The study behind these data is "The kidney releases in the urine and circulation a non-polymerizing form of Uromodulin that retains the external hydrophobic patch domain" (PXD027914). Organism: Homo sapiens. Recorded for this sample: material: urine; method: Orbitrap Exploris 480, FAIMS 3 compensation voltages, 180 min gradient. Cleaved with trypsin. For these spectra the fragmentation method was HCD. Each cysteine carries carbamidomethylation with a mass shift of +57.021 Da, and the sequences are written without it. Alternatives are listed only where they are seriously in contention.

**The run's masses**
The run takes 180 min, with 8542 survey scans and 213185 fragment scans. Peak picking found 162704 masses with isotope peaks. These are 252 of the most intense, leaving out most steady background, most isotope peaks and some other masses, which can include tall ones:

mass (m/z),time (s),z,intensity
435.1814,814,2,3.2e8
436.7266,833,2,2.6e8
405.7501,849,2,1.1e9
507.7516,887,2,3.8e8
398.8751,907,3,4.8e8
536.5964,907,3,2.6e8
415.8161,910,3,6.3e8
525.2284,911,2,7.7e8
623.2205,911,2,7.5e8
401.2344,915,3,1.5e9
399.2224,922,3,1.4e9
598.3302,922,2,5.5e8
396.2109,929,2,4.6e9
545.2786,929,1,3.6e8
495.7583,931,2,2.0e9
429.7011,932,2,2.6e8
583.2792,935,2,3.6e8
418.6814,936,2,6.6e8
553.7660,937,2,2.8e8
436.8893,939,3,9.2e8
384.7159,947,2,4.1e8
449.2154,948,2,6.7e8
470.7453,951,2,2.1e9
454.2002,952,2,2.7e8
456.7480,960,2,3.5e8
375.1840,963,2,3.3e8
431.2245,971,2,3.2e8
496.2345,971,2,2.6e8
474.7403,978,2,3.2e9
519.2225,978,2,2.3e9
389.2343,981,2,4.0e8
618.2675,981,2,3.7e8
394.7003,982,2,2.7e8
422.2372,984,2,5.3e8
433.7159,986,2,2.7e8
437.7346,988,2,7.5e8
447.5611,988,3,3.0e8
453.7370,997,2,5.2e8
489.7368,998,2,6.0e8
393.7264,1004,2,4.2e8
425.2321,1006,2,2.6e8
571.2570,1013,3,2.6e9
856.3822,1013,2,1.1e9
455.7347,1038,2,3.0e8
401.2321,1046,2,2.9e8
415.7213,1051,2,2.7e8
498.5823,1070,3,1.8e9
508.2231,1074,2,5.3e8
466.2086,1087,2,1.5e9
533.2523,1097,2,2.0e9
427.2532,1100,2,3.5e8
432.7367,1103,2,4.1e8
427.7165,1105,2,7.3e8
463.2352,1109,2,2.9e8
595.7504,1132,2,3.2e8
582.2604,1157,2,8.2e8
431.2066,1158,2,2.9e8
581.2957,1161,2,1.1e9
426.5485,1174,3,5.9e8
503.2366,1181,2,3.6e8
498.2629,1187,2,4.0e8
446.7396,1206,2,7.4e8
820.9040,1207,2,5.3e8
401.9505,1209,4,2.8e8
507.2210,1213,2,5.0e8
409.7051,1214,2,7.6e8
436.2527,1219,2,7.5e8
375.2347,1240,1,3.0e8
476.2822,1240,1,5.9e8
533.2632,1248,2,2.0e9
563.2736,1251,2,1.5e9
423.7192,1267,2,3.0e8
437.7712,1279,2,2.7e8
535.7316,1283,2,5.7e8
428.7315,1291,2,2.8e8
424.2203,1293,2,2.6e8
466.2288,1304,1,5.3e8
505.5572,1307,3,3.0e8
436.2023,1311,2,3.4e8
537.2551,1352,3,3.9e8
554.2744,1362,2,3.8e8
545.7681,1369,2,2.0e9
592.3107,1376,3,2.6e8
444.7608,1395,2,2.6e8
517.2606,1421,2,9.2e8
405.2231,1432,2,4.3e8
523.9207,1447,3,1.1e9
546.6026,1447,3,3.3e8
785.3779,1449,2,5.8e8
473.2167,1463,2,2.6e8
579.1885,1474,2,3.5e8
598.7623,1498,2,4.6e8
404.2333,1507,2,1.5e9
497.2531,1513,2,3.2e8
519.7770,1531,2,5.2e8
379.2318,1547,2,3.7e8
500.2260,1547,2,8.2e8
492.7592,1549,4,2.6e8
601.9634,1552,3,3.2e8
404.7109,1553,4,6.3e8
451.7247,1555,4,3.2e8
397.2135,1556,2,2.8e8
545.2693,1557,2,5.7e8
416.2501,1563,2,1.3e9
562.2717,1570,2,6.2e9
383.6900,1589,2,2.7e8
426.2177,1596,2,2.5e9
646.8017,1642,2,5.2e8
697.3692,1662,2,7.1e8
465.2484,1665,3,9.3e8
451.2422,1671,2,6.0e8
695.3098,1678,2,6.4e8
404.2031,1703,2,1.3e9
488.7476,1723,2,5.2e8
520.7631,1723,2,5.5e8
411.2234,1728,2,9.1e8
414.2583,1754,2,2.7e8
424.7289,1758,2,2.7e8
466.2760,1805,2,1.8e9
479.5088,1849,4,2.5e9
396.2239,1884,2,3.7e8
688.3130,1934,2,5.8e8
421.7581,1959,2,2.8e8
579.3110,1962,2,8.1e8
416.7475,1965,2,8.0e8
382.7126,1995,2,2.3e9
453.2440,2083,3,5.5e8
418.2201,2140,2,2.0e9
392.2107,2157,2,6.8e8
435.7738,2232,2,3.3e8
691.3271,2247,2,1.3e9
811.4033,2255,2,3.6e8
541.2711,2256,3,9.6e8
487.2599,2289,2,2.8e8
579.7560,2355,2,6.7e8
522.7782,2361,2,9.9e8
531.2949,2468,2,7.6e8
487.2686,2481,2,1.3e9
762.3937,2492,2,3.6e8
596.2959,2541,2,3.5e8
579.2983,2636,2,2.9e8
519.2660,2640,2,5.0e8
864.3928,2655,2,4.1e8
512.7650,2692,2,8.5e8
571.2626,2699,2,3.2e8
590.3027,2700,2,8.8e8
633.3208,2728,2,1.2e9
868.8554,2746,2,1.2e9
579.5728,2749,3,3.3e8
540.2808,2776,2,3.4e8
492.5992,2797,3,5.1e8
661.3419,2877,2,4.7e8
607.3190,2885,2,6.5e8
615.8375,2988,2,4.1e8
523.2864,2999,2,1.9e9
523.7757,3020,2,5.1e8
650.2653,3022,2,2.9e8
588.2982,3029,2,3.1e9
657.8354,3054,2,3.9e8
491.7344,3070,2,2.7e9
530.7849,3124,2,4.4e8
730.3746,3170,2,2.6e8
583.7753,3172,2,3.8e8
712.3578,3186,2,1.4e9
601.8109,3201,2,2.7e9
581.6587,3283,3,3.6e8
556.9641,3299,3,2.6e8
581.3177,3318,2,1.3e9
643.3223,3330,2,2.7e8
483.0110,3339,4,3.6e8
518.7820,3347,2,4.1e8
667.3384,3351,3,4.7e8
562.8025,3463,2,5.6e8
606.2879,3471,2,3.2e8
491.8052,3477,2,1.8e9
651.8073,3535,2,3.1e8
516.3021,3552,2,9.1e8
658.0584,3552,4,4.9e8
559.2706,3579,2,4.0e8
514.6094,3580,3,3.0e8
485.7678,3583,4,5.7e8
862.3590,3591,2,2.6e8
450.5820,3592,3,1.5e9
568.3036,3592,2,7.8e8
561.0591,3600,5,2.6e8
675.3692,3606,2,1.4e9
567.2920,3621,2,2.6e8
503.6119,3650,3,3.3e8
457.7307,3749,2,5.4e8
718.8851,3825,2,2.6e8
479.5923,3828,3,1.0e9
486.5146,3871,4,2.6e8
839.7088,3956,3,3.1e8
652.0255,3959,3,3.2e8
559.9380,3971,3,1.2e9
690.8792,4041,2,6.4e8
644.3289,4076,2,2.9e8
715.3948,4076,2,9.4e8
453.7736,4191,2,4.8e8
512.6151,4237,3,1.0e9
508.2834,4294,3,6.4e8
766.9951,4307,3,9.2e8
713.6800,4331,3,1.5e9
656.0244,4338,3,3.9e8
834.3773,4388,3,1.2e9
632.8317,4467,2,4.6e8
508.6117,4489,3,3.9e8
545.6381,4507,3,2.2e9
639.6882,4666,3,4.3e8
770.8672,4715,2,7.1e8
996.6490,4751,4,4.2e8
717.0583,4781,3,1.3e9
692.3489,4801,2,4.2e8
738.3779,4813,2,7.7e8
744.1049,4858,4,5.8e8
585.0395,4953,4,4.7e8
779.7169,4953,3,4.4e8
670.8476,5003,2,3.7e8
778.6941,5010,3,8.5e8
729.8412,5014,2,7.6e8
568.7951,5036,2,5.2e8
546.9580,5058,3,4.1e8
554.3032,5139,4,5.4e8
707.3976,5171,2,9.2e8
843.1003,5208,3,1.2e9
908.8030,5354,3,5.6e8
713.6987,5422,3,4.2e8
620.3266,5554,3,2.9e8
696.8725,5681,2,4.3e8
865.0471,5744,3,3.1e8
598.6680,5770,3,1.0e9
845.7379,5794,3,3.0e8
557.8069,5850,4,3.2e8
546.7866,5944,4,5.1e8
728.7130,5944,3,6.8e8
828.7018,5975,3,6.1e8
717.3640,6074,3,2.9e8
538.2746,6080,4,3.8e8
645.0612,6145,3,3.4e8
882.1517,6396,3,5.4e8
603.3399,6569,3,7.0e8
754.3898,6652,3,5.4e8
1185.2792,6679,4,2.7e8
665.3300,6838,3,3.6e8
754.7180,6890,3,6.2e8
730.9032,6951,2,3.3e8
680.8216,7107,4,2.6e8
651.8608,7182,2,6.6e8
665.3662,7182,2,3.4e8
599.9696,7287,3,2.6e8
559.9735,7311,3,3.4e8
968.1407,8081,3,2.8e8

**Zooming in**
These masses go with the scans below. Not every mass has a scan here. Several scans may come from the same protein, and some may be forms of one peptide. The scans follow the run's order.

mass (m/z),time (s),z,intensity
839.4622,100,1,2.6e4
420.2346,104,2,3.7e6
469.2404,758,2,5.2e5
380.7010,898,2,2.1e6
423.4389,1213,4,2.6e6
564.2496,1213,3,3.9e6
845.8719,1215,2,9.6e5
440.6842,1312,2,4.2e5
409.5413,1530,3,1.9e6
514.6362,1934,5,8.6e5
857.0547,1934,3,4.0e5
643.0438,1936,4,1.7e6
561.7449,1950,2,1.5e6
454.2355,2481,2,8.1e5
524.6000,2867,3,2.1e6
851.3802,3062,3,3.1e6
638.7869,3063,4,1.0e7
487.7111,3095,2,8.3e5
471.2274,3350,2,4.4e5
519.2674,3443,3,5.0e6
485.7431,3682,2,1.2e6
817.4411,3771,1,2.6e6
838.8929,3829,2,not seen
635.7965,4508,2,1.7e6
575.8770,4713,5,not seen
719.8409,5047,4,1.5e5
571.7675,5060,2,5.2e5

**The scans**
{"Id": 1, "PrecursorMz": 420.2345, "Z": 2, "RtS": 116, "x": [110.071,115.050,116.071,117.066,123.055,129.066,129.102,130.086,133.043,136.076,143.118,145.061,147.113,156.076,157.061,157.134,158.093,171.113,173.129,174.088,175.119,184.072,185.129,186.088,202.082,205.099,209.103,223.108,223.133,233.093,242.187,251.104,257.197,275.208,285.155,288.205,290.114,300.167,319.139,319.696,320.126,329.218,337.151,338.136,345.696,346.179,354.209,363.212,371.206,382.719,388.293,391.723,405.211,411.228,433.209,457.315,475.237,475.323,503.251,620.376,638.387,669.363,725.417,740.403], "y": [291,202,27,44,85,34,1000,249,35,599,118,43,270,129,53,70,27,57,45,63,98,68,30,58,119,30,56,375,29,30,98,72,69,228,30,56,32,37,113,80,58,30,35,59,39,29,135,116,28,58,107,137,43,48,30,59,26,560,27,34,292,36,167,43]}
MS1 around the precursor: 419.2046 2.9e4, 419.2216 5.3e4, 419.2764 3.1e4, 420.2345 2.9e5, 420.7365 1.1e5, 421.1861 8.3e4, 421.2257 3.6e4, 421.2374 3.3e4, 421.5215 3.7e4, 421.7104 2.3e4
Peaks accounted for:
115.050 b2
117.066 internal-GS-28
129.102 y1-18
130.086 y1-17
136.076 immonium Y
145.061 internal-GS
147.113 y1
174.088 a3
184.072 b3-18
202.082 b3
223.108 internal-SY-28
233.093 internal-SY-18
242.187 internal-LK
251.104 internal-SY
257.197 y2-18
275.208 y2
319.696 y5^2
320.126 internal-SYS-18
329.218 internal-SLK
338.136 internal-SYS
354.209 y6-18^2
363.212 y6^2
382.719 y7-18^2
388.293 y3
391.723 y7^2
411.228 precursor-18^2
457.315 y4-18
475.323 y4
620.376 y5-18
638.387 y5
725.417 y6
Matches: {"GGSYSLKK": 0.99}
Source protein: Angiopoietin-related protein 2 (ANGPTL2, Q9UKU9)

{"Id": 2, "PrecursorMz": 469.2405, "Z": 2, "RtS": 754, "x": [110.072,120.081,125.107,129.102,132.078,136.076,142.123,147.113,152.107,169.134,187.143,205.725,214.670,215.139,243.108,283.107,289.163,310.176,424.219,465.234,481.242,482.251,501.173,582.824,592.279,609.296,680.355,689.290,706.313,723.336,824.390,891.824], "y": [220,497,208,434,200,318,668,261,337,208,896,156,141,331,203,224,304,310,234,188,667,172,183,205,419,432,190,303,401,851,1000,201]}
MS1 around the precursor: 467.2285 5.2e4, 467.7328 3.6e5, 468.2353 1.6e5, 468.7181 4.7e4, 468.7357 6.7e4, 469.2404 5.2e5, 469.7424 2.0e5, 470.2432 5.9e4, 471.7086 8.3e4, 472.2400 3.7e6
Peaks accounted for:
129.102 y1-18
136.076 immonium Y
147.113 y1
187.143 a2
215.139 b2
243.108 internal-NQ
310.176 y2
424.219 y3
481.242 y4
592.279 y5-17
609.296 y5
706.313 y6-17
723.336 y6
824.390 y7
Matches: {"LTNQGNYK": 0.99}
Source protein: Angiopoietin-related protein 2 (ANGPTL2, Q9UKU9)

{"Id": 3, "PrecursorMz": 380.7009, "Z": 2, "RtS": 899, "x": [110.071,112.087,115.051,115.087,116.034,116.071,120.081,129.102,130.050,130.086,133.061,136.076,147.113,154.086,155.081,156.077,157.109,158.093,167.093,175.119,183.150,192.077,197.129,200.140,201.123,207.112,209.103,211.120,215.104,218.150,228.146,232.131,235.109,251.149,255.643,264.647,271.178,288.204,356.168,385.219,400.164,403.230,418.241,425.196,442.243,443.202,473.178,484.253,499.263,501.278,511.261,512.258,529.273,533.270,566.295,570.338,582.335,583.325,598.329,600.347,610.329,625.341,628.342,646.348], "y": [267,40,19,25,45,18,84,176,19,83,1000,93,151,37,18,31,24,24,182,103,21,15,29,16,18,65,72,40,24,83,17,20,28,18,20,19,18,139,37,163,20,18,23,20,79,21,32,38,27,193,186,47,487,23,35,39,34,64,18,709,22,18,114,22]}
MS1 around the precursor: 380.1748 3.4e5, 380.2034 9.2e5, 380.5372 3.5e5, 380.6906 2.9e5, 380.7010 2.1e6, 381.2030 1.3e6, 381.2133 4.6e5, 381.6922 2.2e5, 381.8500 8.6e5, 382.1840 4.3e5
Peaks accounted for:
112.087 immonium R-17
115.051 y1-18
116.034 y1-17
133.061 y1
215.104 y2-17
232.131 y2
385.219 b3
442.243 b4
501.278 a5
511.261 b5-18
529.273 b5
600.347 a6
610.329 b6-18
628.342 b6
Matches: {"RLDGSVN": 0.85}
Source protein: Angiopoietin-related protein 2 (ANGPTL2, Q9UKU9)

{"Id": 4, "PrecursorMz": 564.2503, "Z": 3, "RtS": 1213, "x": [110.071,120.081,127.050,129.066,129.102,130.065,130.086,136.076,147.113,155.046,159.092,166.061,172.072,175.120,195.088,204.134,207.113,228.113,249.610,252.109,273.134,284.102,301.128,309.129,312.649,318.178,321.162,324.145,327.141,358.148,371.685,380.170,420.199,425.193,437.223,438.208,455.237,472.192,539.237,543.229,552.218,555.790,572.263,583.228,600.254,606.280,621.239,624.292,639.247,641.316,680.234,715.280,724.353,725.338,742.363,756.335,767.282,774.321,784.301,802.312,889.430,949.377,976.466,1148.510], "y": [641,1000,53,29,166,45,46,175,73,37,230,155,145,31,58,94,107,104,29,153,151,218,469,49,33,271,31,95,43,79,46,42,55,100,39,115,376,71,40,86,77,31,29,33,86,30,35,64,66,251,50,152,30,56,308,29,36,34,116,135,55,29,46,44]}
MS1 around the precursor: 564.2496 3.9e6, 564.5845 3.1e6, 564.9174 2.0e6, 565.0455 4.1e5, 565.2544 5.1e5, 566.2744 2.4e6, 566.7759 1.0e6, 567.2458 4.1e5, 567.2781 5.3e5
Peaks accounted for:
110.071 immonium H
120.081 immonium F
129.066 internal-AG
129.102 y1-18
130.086 y1-17
136.076 immonium Y
147.113 y1
159.092 immonium W
172.072 internal-GN
195.088 internal-HG
204.134 y2
252.109 internal-HN
273.134 a2
301.128 b2
309.129 internal-HGN
312.649 y5-17^2
318.178 y3
321.162 y5^2
324.145 internal-WH
358.148 b3
371.685 y6^2
380.170 internal-HGNA
425.193 internal-TWH
437.223 y4-18
438.208 y4-17
455.237 y4
472.192 b4
539.237 internal-TWHN
543.229 b5
572.263 internal-FTWH
583.228 b6-17
600.254 b6
624.292 y5-17
641.316 y5
715.280 b7
724.353 y6-18
725.338 y6-17
742.363 y6
774.321 a8
784.301 b8-18
802.312 b8
889.430 y7
949.377 b9
976.466 y8
1148.510 y10
Matches: {"YHGNAGDSFTWHNGK": 0.99}
Source protein: Angiopoietin-related protein 2 (ANGPTL2, Q9UKU9)

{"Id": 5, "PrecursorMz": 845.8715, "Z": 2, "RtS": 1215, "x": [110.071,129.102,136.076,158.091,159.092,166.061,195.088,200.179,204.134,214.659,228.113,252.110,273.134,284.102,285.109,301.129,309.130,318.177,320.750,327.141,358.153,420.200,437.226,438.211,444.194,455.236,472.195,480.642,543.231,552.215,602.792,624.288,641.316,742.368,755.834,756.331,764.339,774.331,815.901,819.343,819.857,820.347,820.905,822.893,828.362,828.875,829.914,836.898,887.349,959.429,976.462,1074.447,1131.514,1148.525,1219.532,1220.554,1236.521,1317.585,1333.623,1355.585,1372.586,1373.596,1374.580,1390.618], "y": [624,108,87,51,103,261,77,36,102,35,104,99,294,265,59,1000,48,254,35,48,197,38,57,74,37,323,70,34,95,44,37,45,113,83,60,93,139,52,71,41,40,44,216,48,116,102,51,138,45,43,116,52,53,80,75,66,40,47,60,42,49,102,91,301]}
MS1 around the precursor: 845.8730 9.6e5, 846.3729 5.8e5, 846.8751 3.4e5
Same neutral mass as scan 4, in a different charge state and at about the same time. Shared peaks include that scan's b5, y2, y3, y4, y5, y6, y8 and y10.
Peaks accounted for:
110.071 immonium H
129.102 y1-18
136.076 immonium Y
159.092 immonium W
195.088 internal-HG
204.134 y2
252.110 internal-HN
273.134 a2
301.129 b2
309.130 internal-HGN
318.177 y3
358.153 b3
437.226 y4-18
438.211 y4-17
455.236 y4
472.195 b4
543.231 b5
624.288 y5-17
641.316 y5
742.368 y6
755.834 y14-17^2
756.331 y14-17^2 iso1
764.339 y14^2
959.429 y8-17
976.462 y8
1074.447 y9-17
1148.525 y10
1219.532 y11
1236.521 b11
1372.586 y13-18
1373.596 y13-17
1390.618 y13
Matches: {"YHGNAGDSFTWHNGK": 0.99}
Source protein: Angiopoietin-related protein 2 (ANGPTL2, Q9UKU9)

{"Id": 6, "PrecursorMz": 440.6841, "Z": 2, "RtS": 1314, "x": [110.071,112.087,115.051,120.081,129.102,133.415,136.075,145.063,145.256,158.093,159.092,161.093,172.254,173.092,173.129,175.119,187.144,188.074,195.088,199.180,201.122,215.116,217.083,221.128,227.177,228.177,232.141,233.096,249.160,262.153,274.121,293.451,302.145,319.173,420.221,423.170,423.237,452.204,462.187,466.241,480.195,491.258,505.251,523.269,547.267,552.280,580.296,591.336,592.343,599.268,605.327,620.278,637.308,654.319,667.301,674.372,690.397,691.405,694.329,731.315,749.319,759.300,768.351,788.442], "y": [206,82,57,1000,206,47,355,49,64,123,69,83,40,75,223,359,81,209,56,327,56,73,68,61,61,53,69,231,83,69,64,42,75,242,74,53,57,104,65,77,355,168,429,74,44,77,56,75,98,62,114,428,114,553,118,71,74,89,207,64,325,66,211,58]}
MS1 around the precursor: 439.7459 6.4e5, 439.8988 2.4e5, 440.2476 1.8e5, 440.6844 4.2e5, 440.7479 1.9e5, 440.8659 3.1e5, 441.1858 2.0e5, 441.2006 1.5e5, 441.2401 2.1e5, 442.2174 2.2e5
Peaks accounted for:
112.087 immonium R-17
158.093 y1-17
159.092 immonium W
175.119 y1
215.116 y2-17
232.141 y2
233.096 a2
302.145 y3-17
319.173 y3
505.251 y4
620.278 y5
731.315 y6-18
749.319 y6
Matches: {"MEDWSGR": 0.99}
Source protein: Angiopoietin-related protein 2 (ANGPTL2, Q9UKU9)

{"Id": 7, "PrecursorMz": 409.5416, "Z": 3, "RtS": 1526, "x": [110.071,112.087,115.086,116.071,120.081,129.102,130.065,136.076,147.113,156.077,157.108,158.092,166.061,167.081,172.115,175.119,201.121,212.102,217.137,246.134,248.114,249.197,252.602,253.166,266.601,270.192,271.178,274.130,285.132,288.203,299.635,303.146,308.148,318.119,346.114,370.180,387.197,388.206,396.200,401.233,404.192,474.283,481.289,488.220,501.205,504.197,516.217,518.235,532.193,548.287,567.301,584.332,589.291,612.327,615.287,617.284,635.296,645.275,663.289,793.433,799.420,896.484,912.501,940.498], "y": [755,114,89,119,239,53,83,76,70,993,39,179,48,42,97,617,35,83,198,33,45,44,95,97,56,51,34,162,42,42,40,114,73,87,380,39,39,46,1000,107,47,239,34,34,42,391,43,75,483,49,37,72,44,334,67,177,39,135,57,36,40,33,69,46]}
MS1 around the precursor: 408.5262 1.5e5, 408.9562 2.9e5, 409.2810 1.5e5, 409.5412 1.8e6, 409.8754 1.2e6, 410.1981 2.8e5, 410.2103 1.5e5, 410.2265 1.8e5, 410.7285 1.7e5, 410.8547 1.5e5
Peaks accounted for:
110.071 immonium H
112.087 immonium R-17
120.081 immonium F
156.077 y1
201.121 b3^2
217.137 a2
285.132 y2-18
299.635 y5-17^2
303.146 y2
308.148 y5^2
401.233 b3
404.192 y3
481.289 internal-IRPN
501.205 y4-17
518.235 y4
548.287 y9^2
584.332 a5
612.327 b5
615.287 y5
Matches: {"MIRPNPNTFH": 0.99}
Source protein: Angiopoietin-related protein 2 (ANGPTL2, Q9UKU9)

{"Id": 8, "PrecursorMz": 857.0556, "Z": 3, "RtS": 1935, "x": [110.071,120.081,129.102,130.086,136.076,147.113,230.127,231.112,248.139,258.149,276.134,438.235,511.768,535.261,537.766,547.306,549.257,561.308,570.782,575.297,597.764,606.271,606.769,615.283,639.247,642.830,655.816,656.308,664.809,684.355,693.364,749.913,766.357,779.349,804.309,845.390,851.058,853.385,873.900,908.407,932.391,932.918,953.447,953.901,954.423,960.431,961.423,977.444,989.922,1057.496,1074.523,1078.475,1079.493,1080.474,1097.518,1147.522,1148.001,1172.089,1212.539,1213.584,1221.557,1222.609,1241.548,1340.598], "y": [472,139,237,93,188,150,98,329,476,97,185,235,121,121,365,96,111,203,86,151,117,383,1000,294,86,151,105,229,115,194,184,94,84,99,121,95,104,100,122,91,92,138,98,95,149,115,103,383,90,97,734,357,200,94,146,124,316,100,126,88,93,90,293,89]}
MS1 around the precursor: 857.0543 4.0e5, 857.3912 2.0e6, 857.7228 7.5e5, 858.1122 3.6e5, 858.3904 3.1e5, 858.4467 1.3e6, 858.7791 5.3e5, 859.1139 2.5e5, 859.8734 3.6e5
Peaks accounted for:
110.071 immonium H
120.081 immonium F
129.102 y1-18
130.086 y1-17
136.076 immonium Y
147.113 y1
248.139 a2
258.149 y2-17
276.134 b2
438.235 y3
549.257 b9-17^2
575.297 y4
606.271 b10-18^2
606.769 b10-17^2
615.283 b10^2
655.816 b11-18^2
656.308 b11-17^2
664.809 b11^2
851.058 precursor-18^3
873.900 b15-17^2
953.901 b16-17^2
960.431 b8-17
977.444 y8
989.922 y16^2
1078.475 y9
1097.518 b9-17
1147.522 y19^2
1148.001 b19^2
1212.539 b10-17
1241.548 y10
1340.598 y11
Matches: {"QFTTLDRDHDVYTGNCAHYQK": 0.99}
Source protein: Angiopoietin-related protein 2 (ANGPTL2, Q9UKU9)

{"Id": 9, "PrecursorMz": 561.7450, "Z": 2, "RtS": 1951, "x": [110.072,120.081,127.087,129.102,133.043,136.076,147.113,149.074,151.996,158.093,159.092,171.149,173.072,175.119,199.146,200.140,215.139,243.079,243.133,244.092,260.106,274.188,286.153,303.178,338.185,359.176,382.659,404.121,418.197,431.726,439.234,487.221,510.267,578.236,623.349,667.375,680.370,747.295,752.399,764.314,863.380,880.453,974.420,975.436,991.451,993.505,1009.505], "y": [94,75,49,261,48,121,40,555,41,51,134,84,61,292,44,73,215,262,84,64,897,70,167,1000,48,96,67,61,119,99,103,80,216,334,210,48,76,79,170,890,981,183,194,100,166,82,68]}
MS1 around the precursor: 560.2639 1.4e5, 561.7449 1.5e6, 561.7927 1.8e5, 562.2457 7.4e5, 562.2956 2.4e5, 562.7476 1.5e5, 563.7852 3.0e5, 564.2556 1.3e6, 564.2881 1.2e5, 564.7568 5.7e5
Peaks accounted for:
133.043 immonium C(cam)
158.093 y1-17
159.092 immonium W
175.119 y1
243.079 b2-17
244.092 internal-DQ
260.106 b2
286.153 y2-17
303.178 y2
359.176 b3
382.659 y5^2
404.121 internal-CDQ
418.197 y3
487.221 y7-18^2
578.236 y4
747.295 y5-17
764.314 y5
863.380 y6
974.420 y7-17
991.451 y7
Matches: {"MQVWCDQR": 0.99}
Source protein: Angiopoietin-related protein 2 (ANGPTL2, Q9UKU9)
Likely interfering peptide: LEQEIATYR, charge 2, m/z 561.79; its peaks: b2 243.133, y4 510.267, y5 623.349, y6 752.399, y7 880.453

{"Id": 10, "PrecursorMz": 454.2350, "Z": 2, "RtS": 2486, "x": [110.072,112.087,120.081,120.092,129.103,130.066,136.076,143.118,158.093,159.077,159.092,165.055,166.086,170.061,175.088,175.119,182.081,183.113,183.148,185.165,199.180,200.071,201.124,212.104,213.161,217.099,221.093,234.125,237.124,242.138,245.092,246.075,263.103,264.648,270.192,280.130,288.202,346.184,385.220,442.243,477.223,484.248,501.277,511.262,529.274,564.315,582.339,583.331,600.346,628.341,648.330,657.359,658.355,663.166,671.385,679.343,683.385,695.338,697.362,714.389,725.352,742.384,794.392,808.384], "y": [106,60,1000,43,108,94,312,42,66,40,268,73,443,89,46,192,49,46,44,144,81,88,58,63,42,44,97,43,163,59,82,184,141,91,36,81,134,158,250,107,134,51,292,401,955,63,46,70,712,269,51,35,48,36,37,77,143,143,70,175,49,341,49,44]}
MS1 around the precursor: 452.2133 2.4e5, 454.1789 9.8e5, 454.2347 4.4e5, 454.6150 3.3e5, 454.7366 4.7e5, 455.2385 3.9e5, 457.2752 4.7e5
Relative to scan 3, this peptide measures about 147.07 Da heavier. The peaks in common include scan 3's b3, b4, b5 and b6. Moved by the same mass: that scan's y1 to 280.130 (y2 here).
Peaks accounted for:
112.087 immonium R-17
120.081 immonium F
166.086 y1
263.103 y2-17
270.192 b2
280.130 y2
385.220 b3
442.243 b4
501.277 a5
511.262 b5-18
529.274 b5
600.346 a6
628.341 b6
714.389 a7
725.352 b7-17
742.384 b7
Matches: {"RLDGSVNF": 0.99}
Source protein: Angiopoietin-related protein 2 (ANGPTL2, Q9UKU9)

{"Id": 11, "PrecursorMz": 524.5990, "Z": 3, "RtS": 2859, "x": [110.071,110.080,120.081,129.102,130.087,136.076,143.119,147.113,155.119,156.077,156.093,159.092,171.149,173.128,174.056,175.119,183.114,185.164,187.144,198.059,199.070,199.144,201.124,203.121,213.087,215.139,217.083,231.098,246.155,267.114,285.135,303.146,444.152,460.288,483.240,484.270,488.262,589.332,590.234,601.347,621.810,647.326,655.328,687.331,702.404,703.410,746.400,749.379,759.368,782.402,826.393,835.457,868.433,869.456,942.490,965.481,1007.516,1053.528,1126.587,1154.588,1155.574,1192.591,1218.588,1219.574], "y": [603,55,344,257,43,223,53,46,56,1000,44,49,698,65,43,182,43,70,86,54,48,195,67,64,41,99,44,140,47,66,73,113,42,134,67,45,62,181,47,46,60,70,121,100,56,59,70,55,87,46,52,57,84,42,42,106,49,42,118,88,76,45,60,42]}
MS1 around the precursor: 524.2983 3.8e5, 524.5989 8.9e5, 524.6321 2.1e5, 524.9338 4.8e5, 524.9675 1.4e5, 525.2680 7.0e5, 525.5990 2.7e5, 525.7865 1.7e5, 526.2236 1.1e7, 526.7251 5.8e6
Against scan 7, this peptide measures about 345.17 Da heavier. The peaks in common include scan 7's y1 and y2. Moved by the same mass: scan 7's b3 to 746.400 (b6 here).
Peaks accounted for:
110.071 immonium H
120.081 immonium F
156.077 y1
171.149 a2
199.144 b2
285.135 y2-18
303.146 y2
483.240 y8-17^2
621.810 y10^2
655.328 y11-64^2
687.331 y11^2
746.400 b6
826.393 y7
Matches: {"VVMM[Oxidation]IRPNPNTFH": 0.85, "VVM[Oxidation]MIRPNPNTFH": 0.05}
Localization is not certain.
Source protein: Angiopoietin-related protein 2 (ANGPTL2, Q9UKU9)

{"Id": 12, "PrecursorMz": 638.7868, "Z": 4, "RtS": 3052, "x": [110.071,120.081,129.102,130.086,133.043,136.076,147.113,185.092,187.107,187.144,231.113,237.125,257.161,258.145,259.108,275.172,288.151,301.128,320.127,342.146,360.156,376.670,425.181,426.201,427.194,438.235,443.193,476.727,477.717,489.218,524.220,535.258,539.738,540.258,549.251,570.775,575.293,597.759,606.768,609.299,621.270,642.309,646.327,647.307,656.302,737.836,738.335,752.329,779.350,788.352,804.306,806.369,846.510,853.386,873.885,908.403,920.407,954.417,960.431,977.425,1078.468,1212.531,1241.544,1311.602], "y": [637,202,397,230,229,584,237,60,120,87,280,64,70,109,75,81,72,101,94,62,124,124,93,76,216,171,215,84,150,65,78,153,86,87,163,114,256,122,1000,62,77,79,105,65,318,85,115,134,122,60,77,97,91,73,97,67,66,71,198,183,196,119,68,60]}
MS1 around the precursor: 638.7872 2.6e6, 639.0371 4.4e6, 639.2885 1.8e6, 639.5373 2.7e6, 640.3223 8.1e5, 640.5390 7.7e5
Relative to scan 8, this peptide measures about 17.03 Da lighter. The peaks in common include scan 8's y1, y3, y4, y8, y9 and y10. Moved by the same mass, divided by the ion's charge: scan 8's b2 to 259.108, b10^2 to 606.768, b11^2 to 656.302.
Peaks accounted for:
110.071 immonium H
120.081 immonium F
129.102 y1-18
130.086 y1-17
133.043 immonium C(cam)
136.076 immonium Y
147.113 y1
231.113 a2
257.161 y2-18
258.145 y2-17
259.108 b2
275.172 y2
288.151 y4^2
301.128 internal-HY
342.146 b3-18
360.156 b3
438.235 y3
443.193 b4-18
489.218 y8^2
524.220 internal-DRDH
539.738 y9^2
549.251 b9^2
575.293 y4
597.759 b10-18^2
606.768 b10^2
621.270 y10^2
646.327 y5
656.302 b11^2
737.836 b12^2
738.335 b12^2 iso1
779.350 b13-18^2
788.352 b13^2
806.369 y6
873.885 b15^2
920.407 y7
960.431 b8
977.425 y8
1078.468 y9
1212.531 b10
1241.544 y10
1311.602 b11
Matches: {"[Gln->pyro-Glu]-QFTTLDRDHDVYTGNCAHYQK": 0.99}
Source protein: Angiopoietin-related protein 2 (ANGPTL2, Q9UKU9)

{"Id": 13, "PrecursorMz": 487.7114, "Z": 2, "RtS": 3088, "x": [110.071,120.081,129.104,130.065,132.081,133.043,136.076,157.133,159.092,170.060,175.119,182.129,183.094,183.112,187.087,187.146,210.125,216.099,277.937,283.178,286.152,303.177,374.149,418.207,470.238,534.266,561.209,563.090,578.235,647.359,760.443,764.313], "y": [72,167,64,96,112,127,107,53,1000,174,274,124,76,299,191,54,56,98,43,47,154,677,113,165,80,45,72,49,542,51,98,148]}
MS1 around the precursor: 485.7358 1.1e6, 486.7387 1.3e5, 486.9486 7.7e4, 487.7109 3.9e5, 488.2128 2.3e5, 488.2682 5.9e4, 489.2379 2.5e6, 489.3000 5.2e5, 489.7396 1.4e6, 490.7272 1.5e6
Compared with scan 9, the neutral mass is about 148.07 Da lighter. Recurring here: scan 9's y1, y2, y3, y4 and y5.
Peaks accounted for:
133.043 immonium C(cam)
159.092 immonium W
175.119 y1
183.112 a2
286.152 y2-17
303.177 y2
374.149 y5-17^2
418.207 y3
561.209 y4-17
578.235 y4
764.313 y5
Matches: {"[Gln->pyro-Glu]-QVWCDQR": 0.99}
Source protein: Angiopoietin-related protein 2 (ANGPTL2, Q9UKU9)

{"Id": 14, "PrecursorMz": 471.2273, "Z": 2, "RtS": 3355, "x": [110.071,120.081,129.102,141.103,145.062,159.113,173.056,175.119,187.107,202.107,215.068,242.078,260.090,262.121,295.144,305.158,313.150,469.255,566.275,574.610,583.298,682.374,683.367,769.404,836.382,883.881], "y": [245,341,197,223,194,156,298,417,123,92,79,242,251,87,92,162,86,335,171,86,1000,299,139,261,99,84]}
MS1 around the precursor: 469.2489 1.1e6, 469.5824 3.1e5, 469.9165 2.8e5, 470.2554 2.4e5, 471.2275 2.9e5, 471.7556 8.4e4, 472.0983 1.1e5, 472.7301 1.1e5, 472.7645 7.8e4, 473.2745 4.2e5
Peaks accounted for:
120.081 immonium F
145.062 a2
159.113 internal-SV-28
173.056 b2
175.119 y1
187.107 internal-SV
242.078 b3-18
260.090 b3
262.121 internal-NF
295.144 internal-FF
305.158 y2-17
469.255 y3
566.275 y4-17
583.298 y4
682.374 y5
769.404 y6
Matches: {"DGSVNFFR": 0.99}
Source protein: Angiopoietin-related protein 2 (ANGPTL2, Q9UKU9) (or a close relative)

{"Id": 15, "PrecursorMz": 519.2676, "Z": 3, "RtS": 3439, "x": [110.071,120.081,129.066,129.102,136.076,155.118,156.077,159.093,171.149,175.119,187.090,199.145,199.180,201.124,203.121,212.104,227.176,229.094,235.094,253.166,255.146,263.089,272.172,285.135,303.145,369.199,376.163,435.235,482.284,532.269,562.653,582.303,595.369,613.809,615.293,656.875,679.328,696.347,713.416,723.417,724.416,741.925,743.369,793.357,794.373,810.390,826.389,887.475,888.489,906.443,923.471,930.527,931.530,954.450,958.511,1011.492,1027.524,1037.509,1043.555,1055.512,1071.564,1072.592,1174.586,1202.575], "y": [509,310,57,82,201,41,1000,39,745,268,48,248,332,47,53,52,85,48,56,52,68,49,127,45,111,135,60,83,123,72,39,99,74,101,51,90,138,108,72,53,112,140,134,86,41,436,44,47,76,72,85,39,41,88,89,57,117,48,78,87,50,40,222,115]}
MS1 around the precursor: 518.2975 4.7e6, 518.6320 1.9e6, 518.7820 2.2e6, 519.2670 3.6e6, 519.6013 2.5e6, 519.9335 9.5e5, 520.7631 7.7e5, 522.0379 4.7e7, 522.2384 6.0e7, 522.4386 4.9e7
Against scan 11, the neutral mass is about 15.99 Da lighter. Recurring here: scan 11's b2, y1, y2 and y7. Moved by the same mass, divided by the ion's charge: scan 11's y10^2 to 613.809, y11^2 to 679.328.
Peaks accounted for:
110.071 immonium H
120.081 immonium F
156.077 y1
171.149 a2
199.145 b2
285.135 y2-18
303.145 y2
613.809 y10^2
615.293 y5
679.328 y11^2
826.389 y7
Matches: {"VVMMIRPNPNTFH": 0.99}
Source protein: Angiopoietin-related protein 2 (ANGPTL2, Q9UKU9)
Likely interfering peptide: AGLLRPDYALLGHR, charge 3, m/z 517.96; its peaks: b2 129.066, y1 175.119, y3 369.199, y4 482.284, y5 595.369, b7 723.417

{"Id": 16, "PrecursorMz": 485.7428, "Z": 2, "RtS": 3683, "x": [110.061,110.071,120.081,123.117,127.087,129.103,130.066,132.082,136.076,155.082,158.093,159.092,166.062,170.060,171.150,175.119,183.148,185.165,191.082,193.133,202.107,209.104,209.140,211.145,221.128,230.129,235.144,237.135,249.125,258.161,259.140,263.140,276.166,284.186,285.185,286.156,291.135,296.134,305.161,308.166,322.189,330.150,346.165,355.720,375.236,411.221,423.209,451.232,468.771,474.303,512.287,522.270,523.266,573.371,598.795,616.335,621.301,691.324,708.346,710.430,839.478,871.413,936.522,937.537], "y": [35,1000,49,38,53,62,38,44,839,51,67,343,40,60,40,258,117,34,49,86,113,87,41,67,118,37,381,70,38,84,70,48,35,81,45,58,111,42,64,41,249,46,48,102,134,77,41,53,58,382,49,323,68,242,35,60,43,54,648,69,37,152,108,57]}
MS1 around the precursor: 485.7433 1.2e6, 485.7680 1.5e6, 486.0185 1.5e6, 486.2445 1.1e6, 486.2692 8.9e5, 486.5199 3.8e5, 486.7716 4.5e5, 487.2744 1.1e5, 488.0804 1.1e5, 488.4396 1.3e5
Peaks accounted for:
120.081 immonium F
136.076 immonium Y
158.093 y1-17
159.092 immonium W
175.119 y1
235.144 a2
263.140 b2
305.161 y2-17
322.189 y2
346.165 y5-17^2
451.232 y3
522.270 y4
691.324 y5-17
708.346 y5
871.413 y6
Matches: {"VYWAEFR": 0.99}
Source protein: Angiopoietin-related protein 2 (ANGPTL2, Q9UKU9) (or a close relative)

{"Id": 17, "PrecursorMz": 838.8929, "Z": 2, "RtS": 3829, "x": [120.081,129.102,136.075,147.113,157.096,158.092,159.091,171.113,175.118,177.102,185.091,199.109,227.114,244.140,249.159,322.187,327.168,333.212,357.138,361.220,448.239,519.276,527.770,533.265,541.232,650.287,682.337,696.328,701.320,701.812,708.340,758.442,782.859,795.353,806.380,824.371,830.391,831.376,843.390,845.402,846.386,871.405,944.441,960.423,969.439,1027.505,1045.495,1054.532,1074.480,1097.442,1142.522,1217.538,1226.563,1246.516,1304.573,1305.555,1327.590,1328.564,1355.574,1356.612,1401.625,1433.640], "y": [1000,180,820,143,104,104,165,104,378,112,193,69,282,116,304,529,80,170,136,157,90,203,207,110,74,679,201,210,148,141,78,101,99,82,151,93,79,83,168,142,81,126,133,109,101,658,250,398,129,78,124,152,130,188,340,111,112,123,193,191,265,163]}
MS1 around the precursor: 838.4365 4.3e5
Compared with scan 16, this peptide measures about 706.30 Da heavier. Recurring here: that scan's y1, y2, y5 and y6. Shifted by that mass: scan 16's b2 to 969.439 (b8 here).
Peaks accounted for:
120.081 immonium F
129.102 internal-GV-28
136.075 immonium Y
157.096 internal-GV
158.092 y1-17
159.091 immonium W
175.118 y1
227.114 b2-17
244.140 b2
322.187 y2
650.287 b5
708.340 y5
806.380 b7
830.391 precursor-17^2
871.405 y6
969.439 b8
1027.505 y8
1142.522 y9
1226.563 b10
1433.640 y11
Matches: {"SRYQDGVYWAEFR": 0.99}
Source protein: Angiopoietin-related protein 2 (ANGPTL2, Q9UKU9) (or a close relative)

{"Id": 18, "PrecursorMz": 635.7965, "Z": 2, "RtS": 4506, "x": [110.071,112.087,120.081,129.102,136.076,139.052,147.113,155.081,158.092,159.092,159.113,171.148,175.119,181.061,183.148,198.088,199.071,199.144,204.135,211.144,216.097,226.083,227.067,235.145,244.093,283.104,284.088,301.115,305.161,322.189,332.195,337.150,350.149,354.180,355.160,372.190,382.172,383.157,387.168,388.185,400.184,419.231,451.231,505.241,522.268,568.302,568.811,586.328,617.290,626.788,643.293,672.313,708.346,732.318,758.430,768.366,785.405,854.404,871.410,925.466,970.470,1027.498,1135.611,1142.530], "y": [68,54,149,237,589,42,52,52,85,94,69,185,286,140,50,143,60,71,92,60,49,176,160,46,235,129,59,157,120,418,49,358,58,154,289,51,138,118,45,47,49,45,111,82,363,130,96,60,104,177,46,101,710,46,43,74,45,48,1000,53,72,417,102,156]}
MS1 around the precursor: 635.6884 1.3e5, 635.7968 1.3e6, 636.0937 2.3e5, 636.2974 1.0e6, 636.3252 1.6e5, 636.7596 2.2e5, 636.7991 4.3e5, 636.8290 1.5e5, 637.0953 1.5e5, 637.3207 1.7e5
Relative to scan 16, this peptide measures about 300.11 Da heavier. The peaks in common include scan 16's y1, y2, y3, y4, y5 and y6.
Peaks accounted for:
112.087 immonium R-17
120.081 immonium F
136.076 immonium Y
158.092 y1-17
159.092 immonium W
175.119 y1
216.097 a2
226.083 b2-18
227.067 b2-17
244.093 b2
283.104 b3-18
284.088 b3-17
301.115 b3
305.161 y2-17
322.189 y2
350.149 internal-YW
372.190 a4
382.172 b4-18
383.157 b4-17
387.168 internal-WAE
400.184 b4
451.231 y3
505.241 y4-17
522.268 y4
626.788 precursor-18^2
708.346 y5
871.410 y6
970.470 y7
1027.498 y8
1142.530 y9
Matches: {"QDGVYWAEFR": 0.99}
Source protein: Angiopoietin-related protein 2 (ANGPTL2, Q9UKU9) (or a close relative)

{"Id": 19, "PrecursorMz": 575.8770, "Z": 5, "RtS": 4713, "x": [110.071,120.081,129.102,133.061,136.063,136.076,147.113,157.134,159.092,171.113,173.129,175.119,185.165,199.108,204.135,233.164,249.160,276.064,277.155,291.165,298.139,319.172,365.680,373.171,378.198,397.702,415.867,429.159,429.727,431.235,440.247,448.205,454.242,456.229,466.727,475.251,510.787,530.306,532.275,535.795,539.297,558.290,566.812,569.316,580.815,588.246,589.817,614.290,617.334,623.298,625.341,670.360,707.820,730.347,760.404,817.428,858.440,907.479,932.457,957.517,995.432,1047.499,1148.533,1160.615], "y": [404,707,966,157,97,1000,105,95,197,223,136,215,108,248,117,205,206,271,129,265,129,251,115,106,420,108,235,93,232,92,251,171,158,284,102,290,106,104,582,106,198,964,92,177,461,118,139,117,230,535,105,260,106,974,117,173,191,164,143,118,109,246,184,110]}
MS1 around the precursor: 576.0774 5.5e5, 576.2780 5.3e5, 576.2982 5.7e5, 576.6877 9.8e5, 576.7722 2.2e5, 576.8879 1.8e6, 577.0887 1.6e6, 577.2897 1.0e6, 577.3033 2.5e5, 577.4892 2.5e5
Peaks accounted for:
110.071 immonium H
136.076 immonium Y
175.119 y1
276.064 b2
365.680 y6^2
429.727 y7^2
535.795 y9^2
588.246 b5
617.334 y10^2
730.347 y6
858.440 y7
957.517 y8
Matches: {"DCLQALEDGHDTSSIYLVKPENTNR": 0.90}
Source protein: Angiopoietin-related protein 2 (ANGPTL2, Q9UKU9)
Likely interfering peptide: FLTHTHGLLGTLNNDPTDDFTLHSGR, charge 5, m/z 576.69; its peaks: y3 319.172, y4 456.229, y5 569.316, y6 670.360, y7 817.428, b8 907.479, y8 932.457, y10 1148.533

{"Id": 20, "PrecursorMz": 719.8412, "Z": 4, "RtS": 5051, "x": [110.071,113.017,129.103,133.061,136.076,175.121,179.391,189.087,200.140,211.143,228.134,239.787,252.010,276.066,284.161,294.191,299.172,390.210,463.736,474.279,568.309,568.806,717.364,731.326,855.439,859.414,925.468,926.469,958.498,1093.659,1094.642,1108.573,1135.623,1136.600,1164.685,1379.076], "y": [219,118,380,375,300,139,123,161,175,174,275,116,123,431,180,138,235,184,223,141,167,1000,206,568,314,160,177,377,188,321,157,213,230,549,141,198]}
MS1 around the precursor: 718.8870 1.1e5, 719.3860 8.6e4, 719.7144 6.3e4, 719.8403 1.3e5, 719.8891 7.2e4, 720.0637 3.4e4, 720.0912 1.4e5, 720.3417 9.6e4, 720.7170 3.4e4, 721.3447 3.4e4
Relative to scan 19, the neutral mass is about 0.99 Da heavier. Recurring here: scan 19's b2 and y1. Shifted by that mass: scan 19's y6 to 731.326, y7 to 859.414, y8 to 958.498.
Peaks accounted for:
110.071 immonium H
136.076 immonium Y
175.121 y1
276.066 b2
390.210 y3
731.326 y6
859.414 y7
958.498 y8
Matches: {"DCLQALEDGHDTSSIYLVKPEN[Deamidated]TNR": 0.80, "DCLQALEDGHDTSSIYLVKPENTN[Deamidated]R": 0.10}
Localization is not certain.
Source protein: Angiopoietin-related protein 2 (ANGPTL2, Q9UKU9)

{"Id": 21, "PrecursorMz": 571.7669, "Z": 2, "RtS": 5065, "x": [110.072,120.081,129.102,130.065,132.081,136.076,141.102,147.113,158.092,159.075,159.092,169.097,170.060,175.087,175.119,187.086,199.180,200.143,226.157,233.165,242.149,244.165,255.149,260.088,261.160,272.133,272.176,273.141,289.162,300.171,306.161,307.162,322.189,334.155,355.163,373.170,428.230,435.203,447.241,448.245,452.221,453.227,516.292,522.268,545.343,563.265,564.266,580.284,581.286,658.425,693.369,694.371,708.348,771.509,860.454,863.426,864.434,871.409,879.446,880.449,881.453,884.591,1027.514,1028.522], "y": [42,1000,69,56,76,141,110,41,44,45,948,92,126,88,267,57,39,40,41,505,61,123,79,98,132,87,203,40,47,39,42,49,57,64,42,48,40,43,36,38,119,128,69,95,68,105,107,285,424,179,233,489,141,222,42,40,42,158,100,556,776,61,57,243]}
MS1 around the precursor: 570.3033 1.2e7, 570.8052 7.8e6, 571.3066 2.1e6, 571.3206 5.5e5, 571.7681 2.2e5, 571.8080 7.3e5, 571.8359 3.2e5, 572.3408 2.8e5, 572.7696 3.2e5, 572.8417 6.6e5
Compared with scan 18, this peptide measures about 128.06 Da lighter. The peaks in common include that scan's y1, y2, y4, y5, y6 and y8.
Peaks accounted for:
120.081 immonium F
136.076 immonium Y
158.092 y1-17
159.092 immonium W
175.119 y1
322.189 y2
522.268 y4
708.348 y5
871.409 y6
1027.514 y8
Matches: {"DGVYWAEFR": 0.85}
Source protein: Angiopoietin-related protein 2 (ANGPTL2, Q9UKU9) (or a close relative)

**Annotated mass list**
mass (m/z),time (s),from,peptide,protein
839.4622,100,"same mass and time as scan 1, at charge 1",GGSYSLKK,ANGPTL2
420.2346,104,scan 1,GGSYSLKK,ANGPTL2
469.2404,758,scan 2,LTNQGNYK,ANGPTL2
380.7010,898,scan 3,RLDGSVN,ANGPTL2
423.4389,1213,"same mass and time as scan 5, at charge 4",YHGNAGDSFTWHNGK,ANGPTL2
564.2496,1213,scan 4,YHGNAGDSFTWHNGK,ANGPTL2
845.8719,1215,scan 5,YHGNAGDSFTWHNGK,ANGPTL2
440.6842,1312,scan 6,MEDWSGR,ANGPTL2
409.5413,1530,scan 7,MIRPNPNTFH,ANGPTL2
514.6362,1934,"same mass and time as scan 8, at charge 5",QFTTLDRDHDVYTGNCAHYQK,ANGPTL2
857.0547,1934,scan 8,QFTTLDRDHDVYTGNCAHYQK,ANGPTL2
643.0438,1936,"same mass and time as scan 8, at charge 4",QFTTLDRDHDVYTGNCAHYQK,ANGPTL2
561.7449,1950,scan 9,MQVWCDQR,ANGPTL2
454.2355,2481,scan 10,RLDGSVNF,ANGPTL2
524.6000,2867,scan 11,VVMM[Oxidation]IRPNPNTFH (site uncertain),ANGPTL2
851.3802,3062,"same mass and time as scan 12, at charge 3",[Gln->pyro-Glu]-QFTTLDRDHDVYTGNCAHYQK,ANGPTL2
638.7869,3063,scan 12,[Gln->pyro-Glu]-QFTTLDRDHDVYTGNCAHYQK,ANGPTL2
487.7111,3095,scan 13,[Gln->pyro-Glu]-QVWCDQR,ANGPTL2
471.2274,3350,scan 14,DGSVNFFR,ANGPTL2 (or a close relative)
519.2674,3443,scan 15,VVMMIRPNPNTFH,ANGPTL2
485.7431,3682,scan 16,VYWAEFR,ANGPTL2 (or a close relative)
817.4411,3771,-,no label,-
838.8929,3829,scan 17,SRYQDGVYWAEFR,ANGPTL2 (or a close relative)
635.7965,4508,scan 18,QDGVYWAEFR,ANGPTL2 (or a close relative)
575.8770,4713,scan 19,DCLQALEDGHDTSSIYLVKPENTNR,ANGPTL2
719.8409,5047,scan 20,DCLQALEDGHDTSSIYLVKPEN[Deamidated]TNR (site uncertain),ANGPTL2
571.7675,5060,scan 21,DGVYWAEFR,ANGPTL2 (or a close relative)

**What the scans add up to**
- Scans 1, 2, 3, 4, 5, 6, 7, 8, 9, 10, 11, 12, 13, 14, 15, 16, 17, 18, 19, 20 and 21: 17 peptides of Angiopoietin-related protein 2 (ANGPTL2, Q9UKU9). These scans cover residues 277-301, 303-310, 322-331, 357-364, 369-375, 400-435 and 460-493 of its 493 residues. 5 of the peptides could also come from a close relative.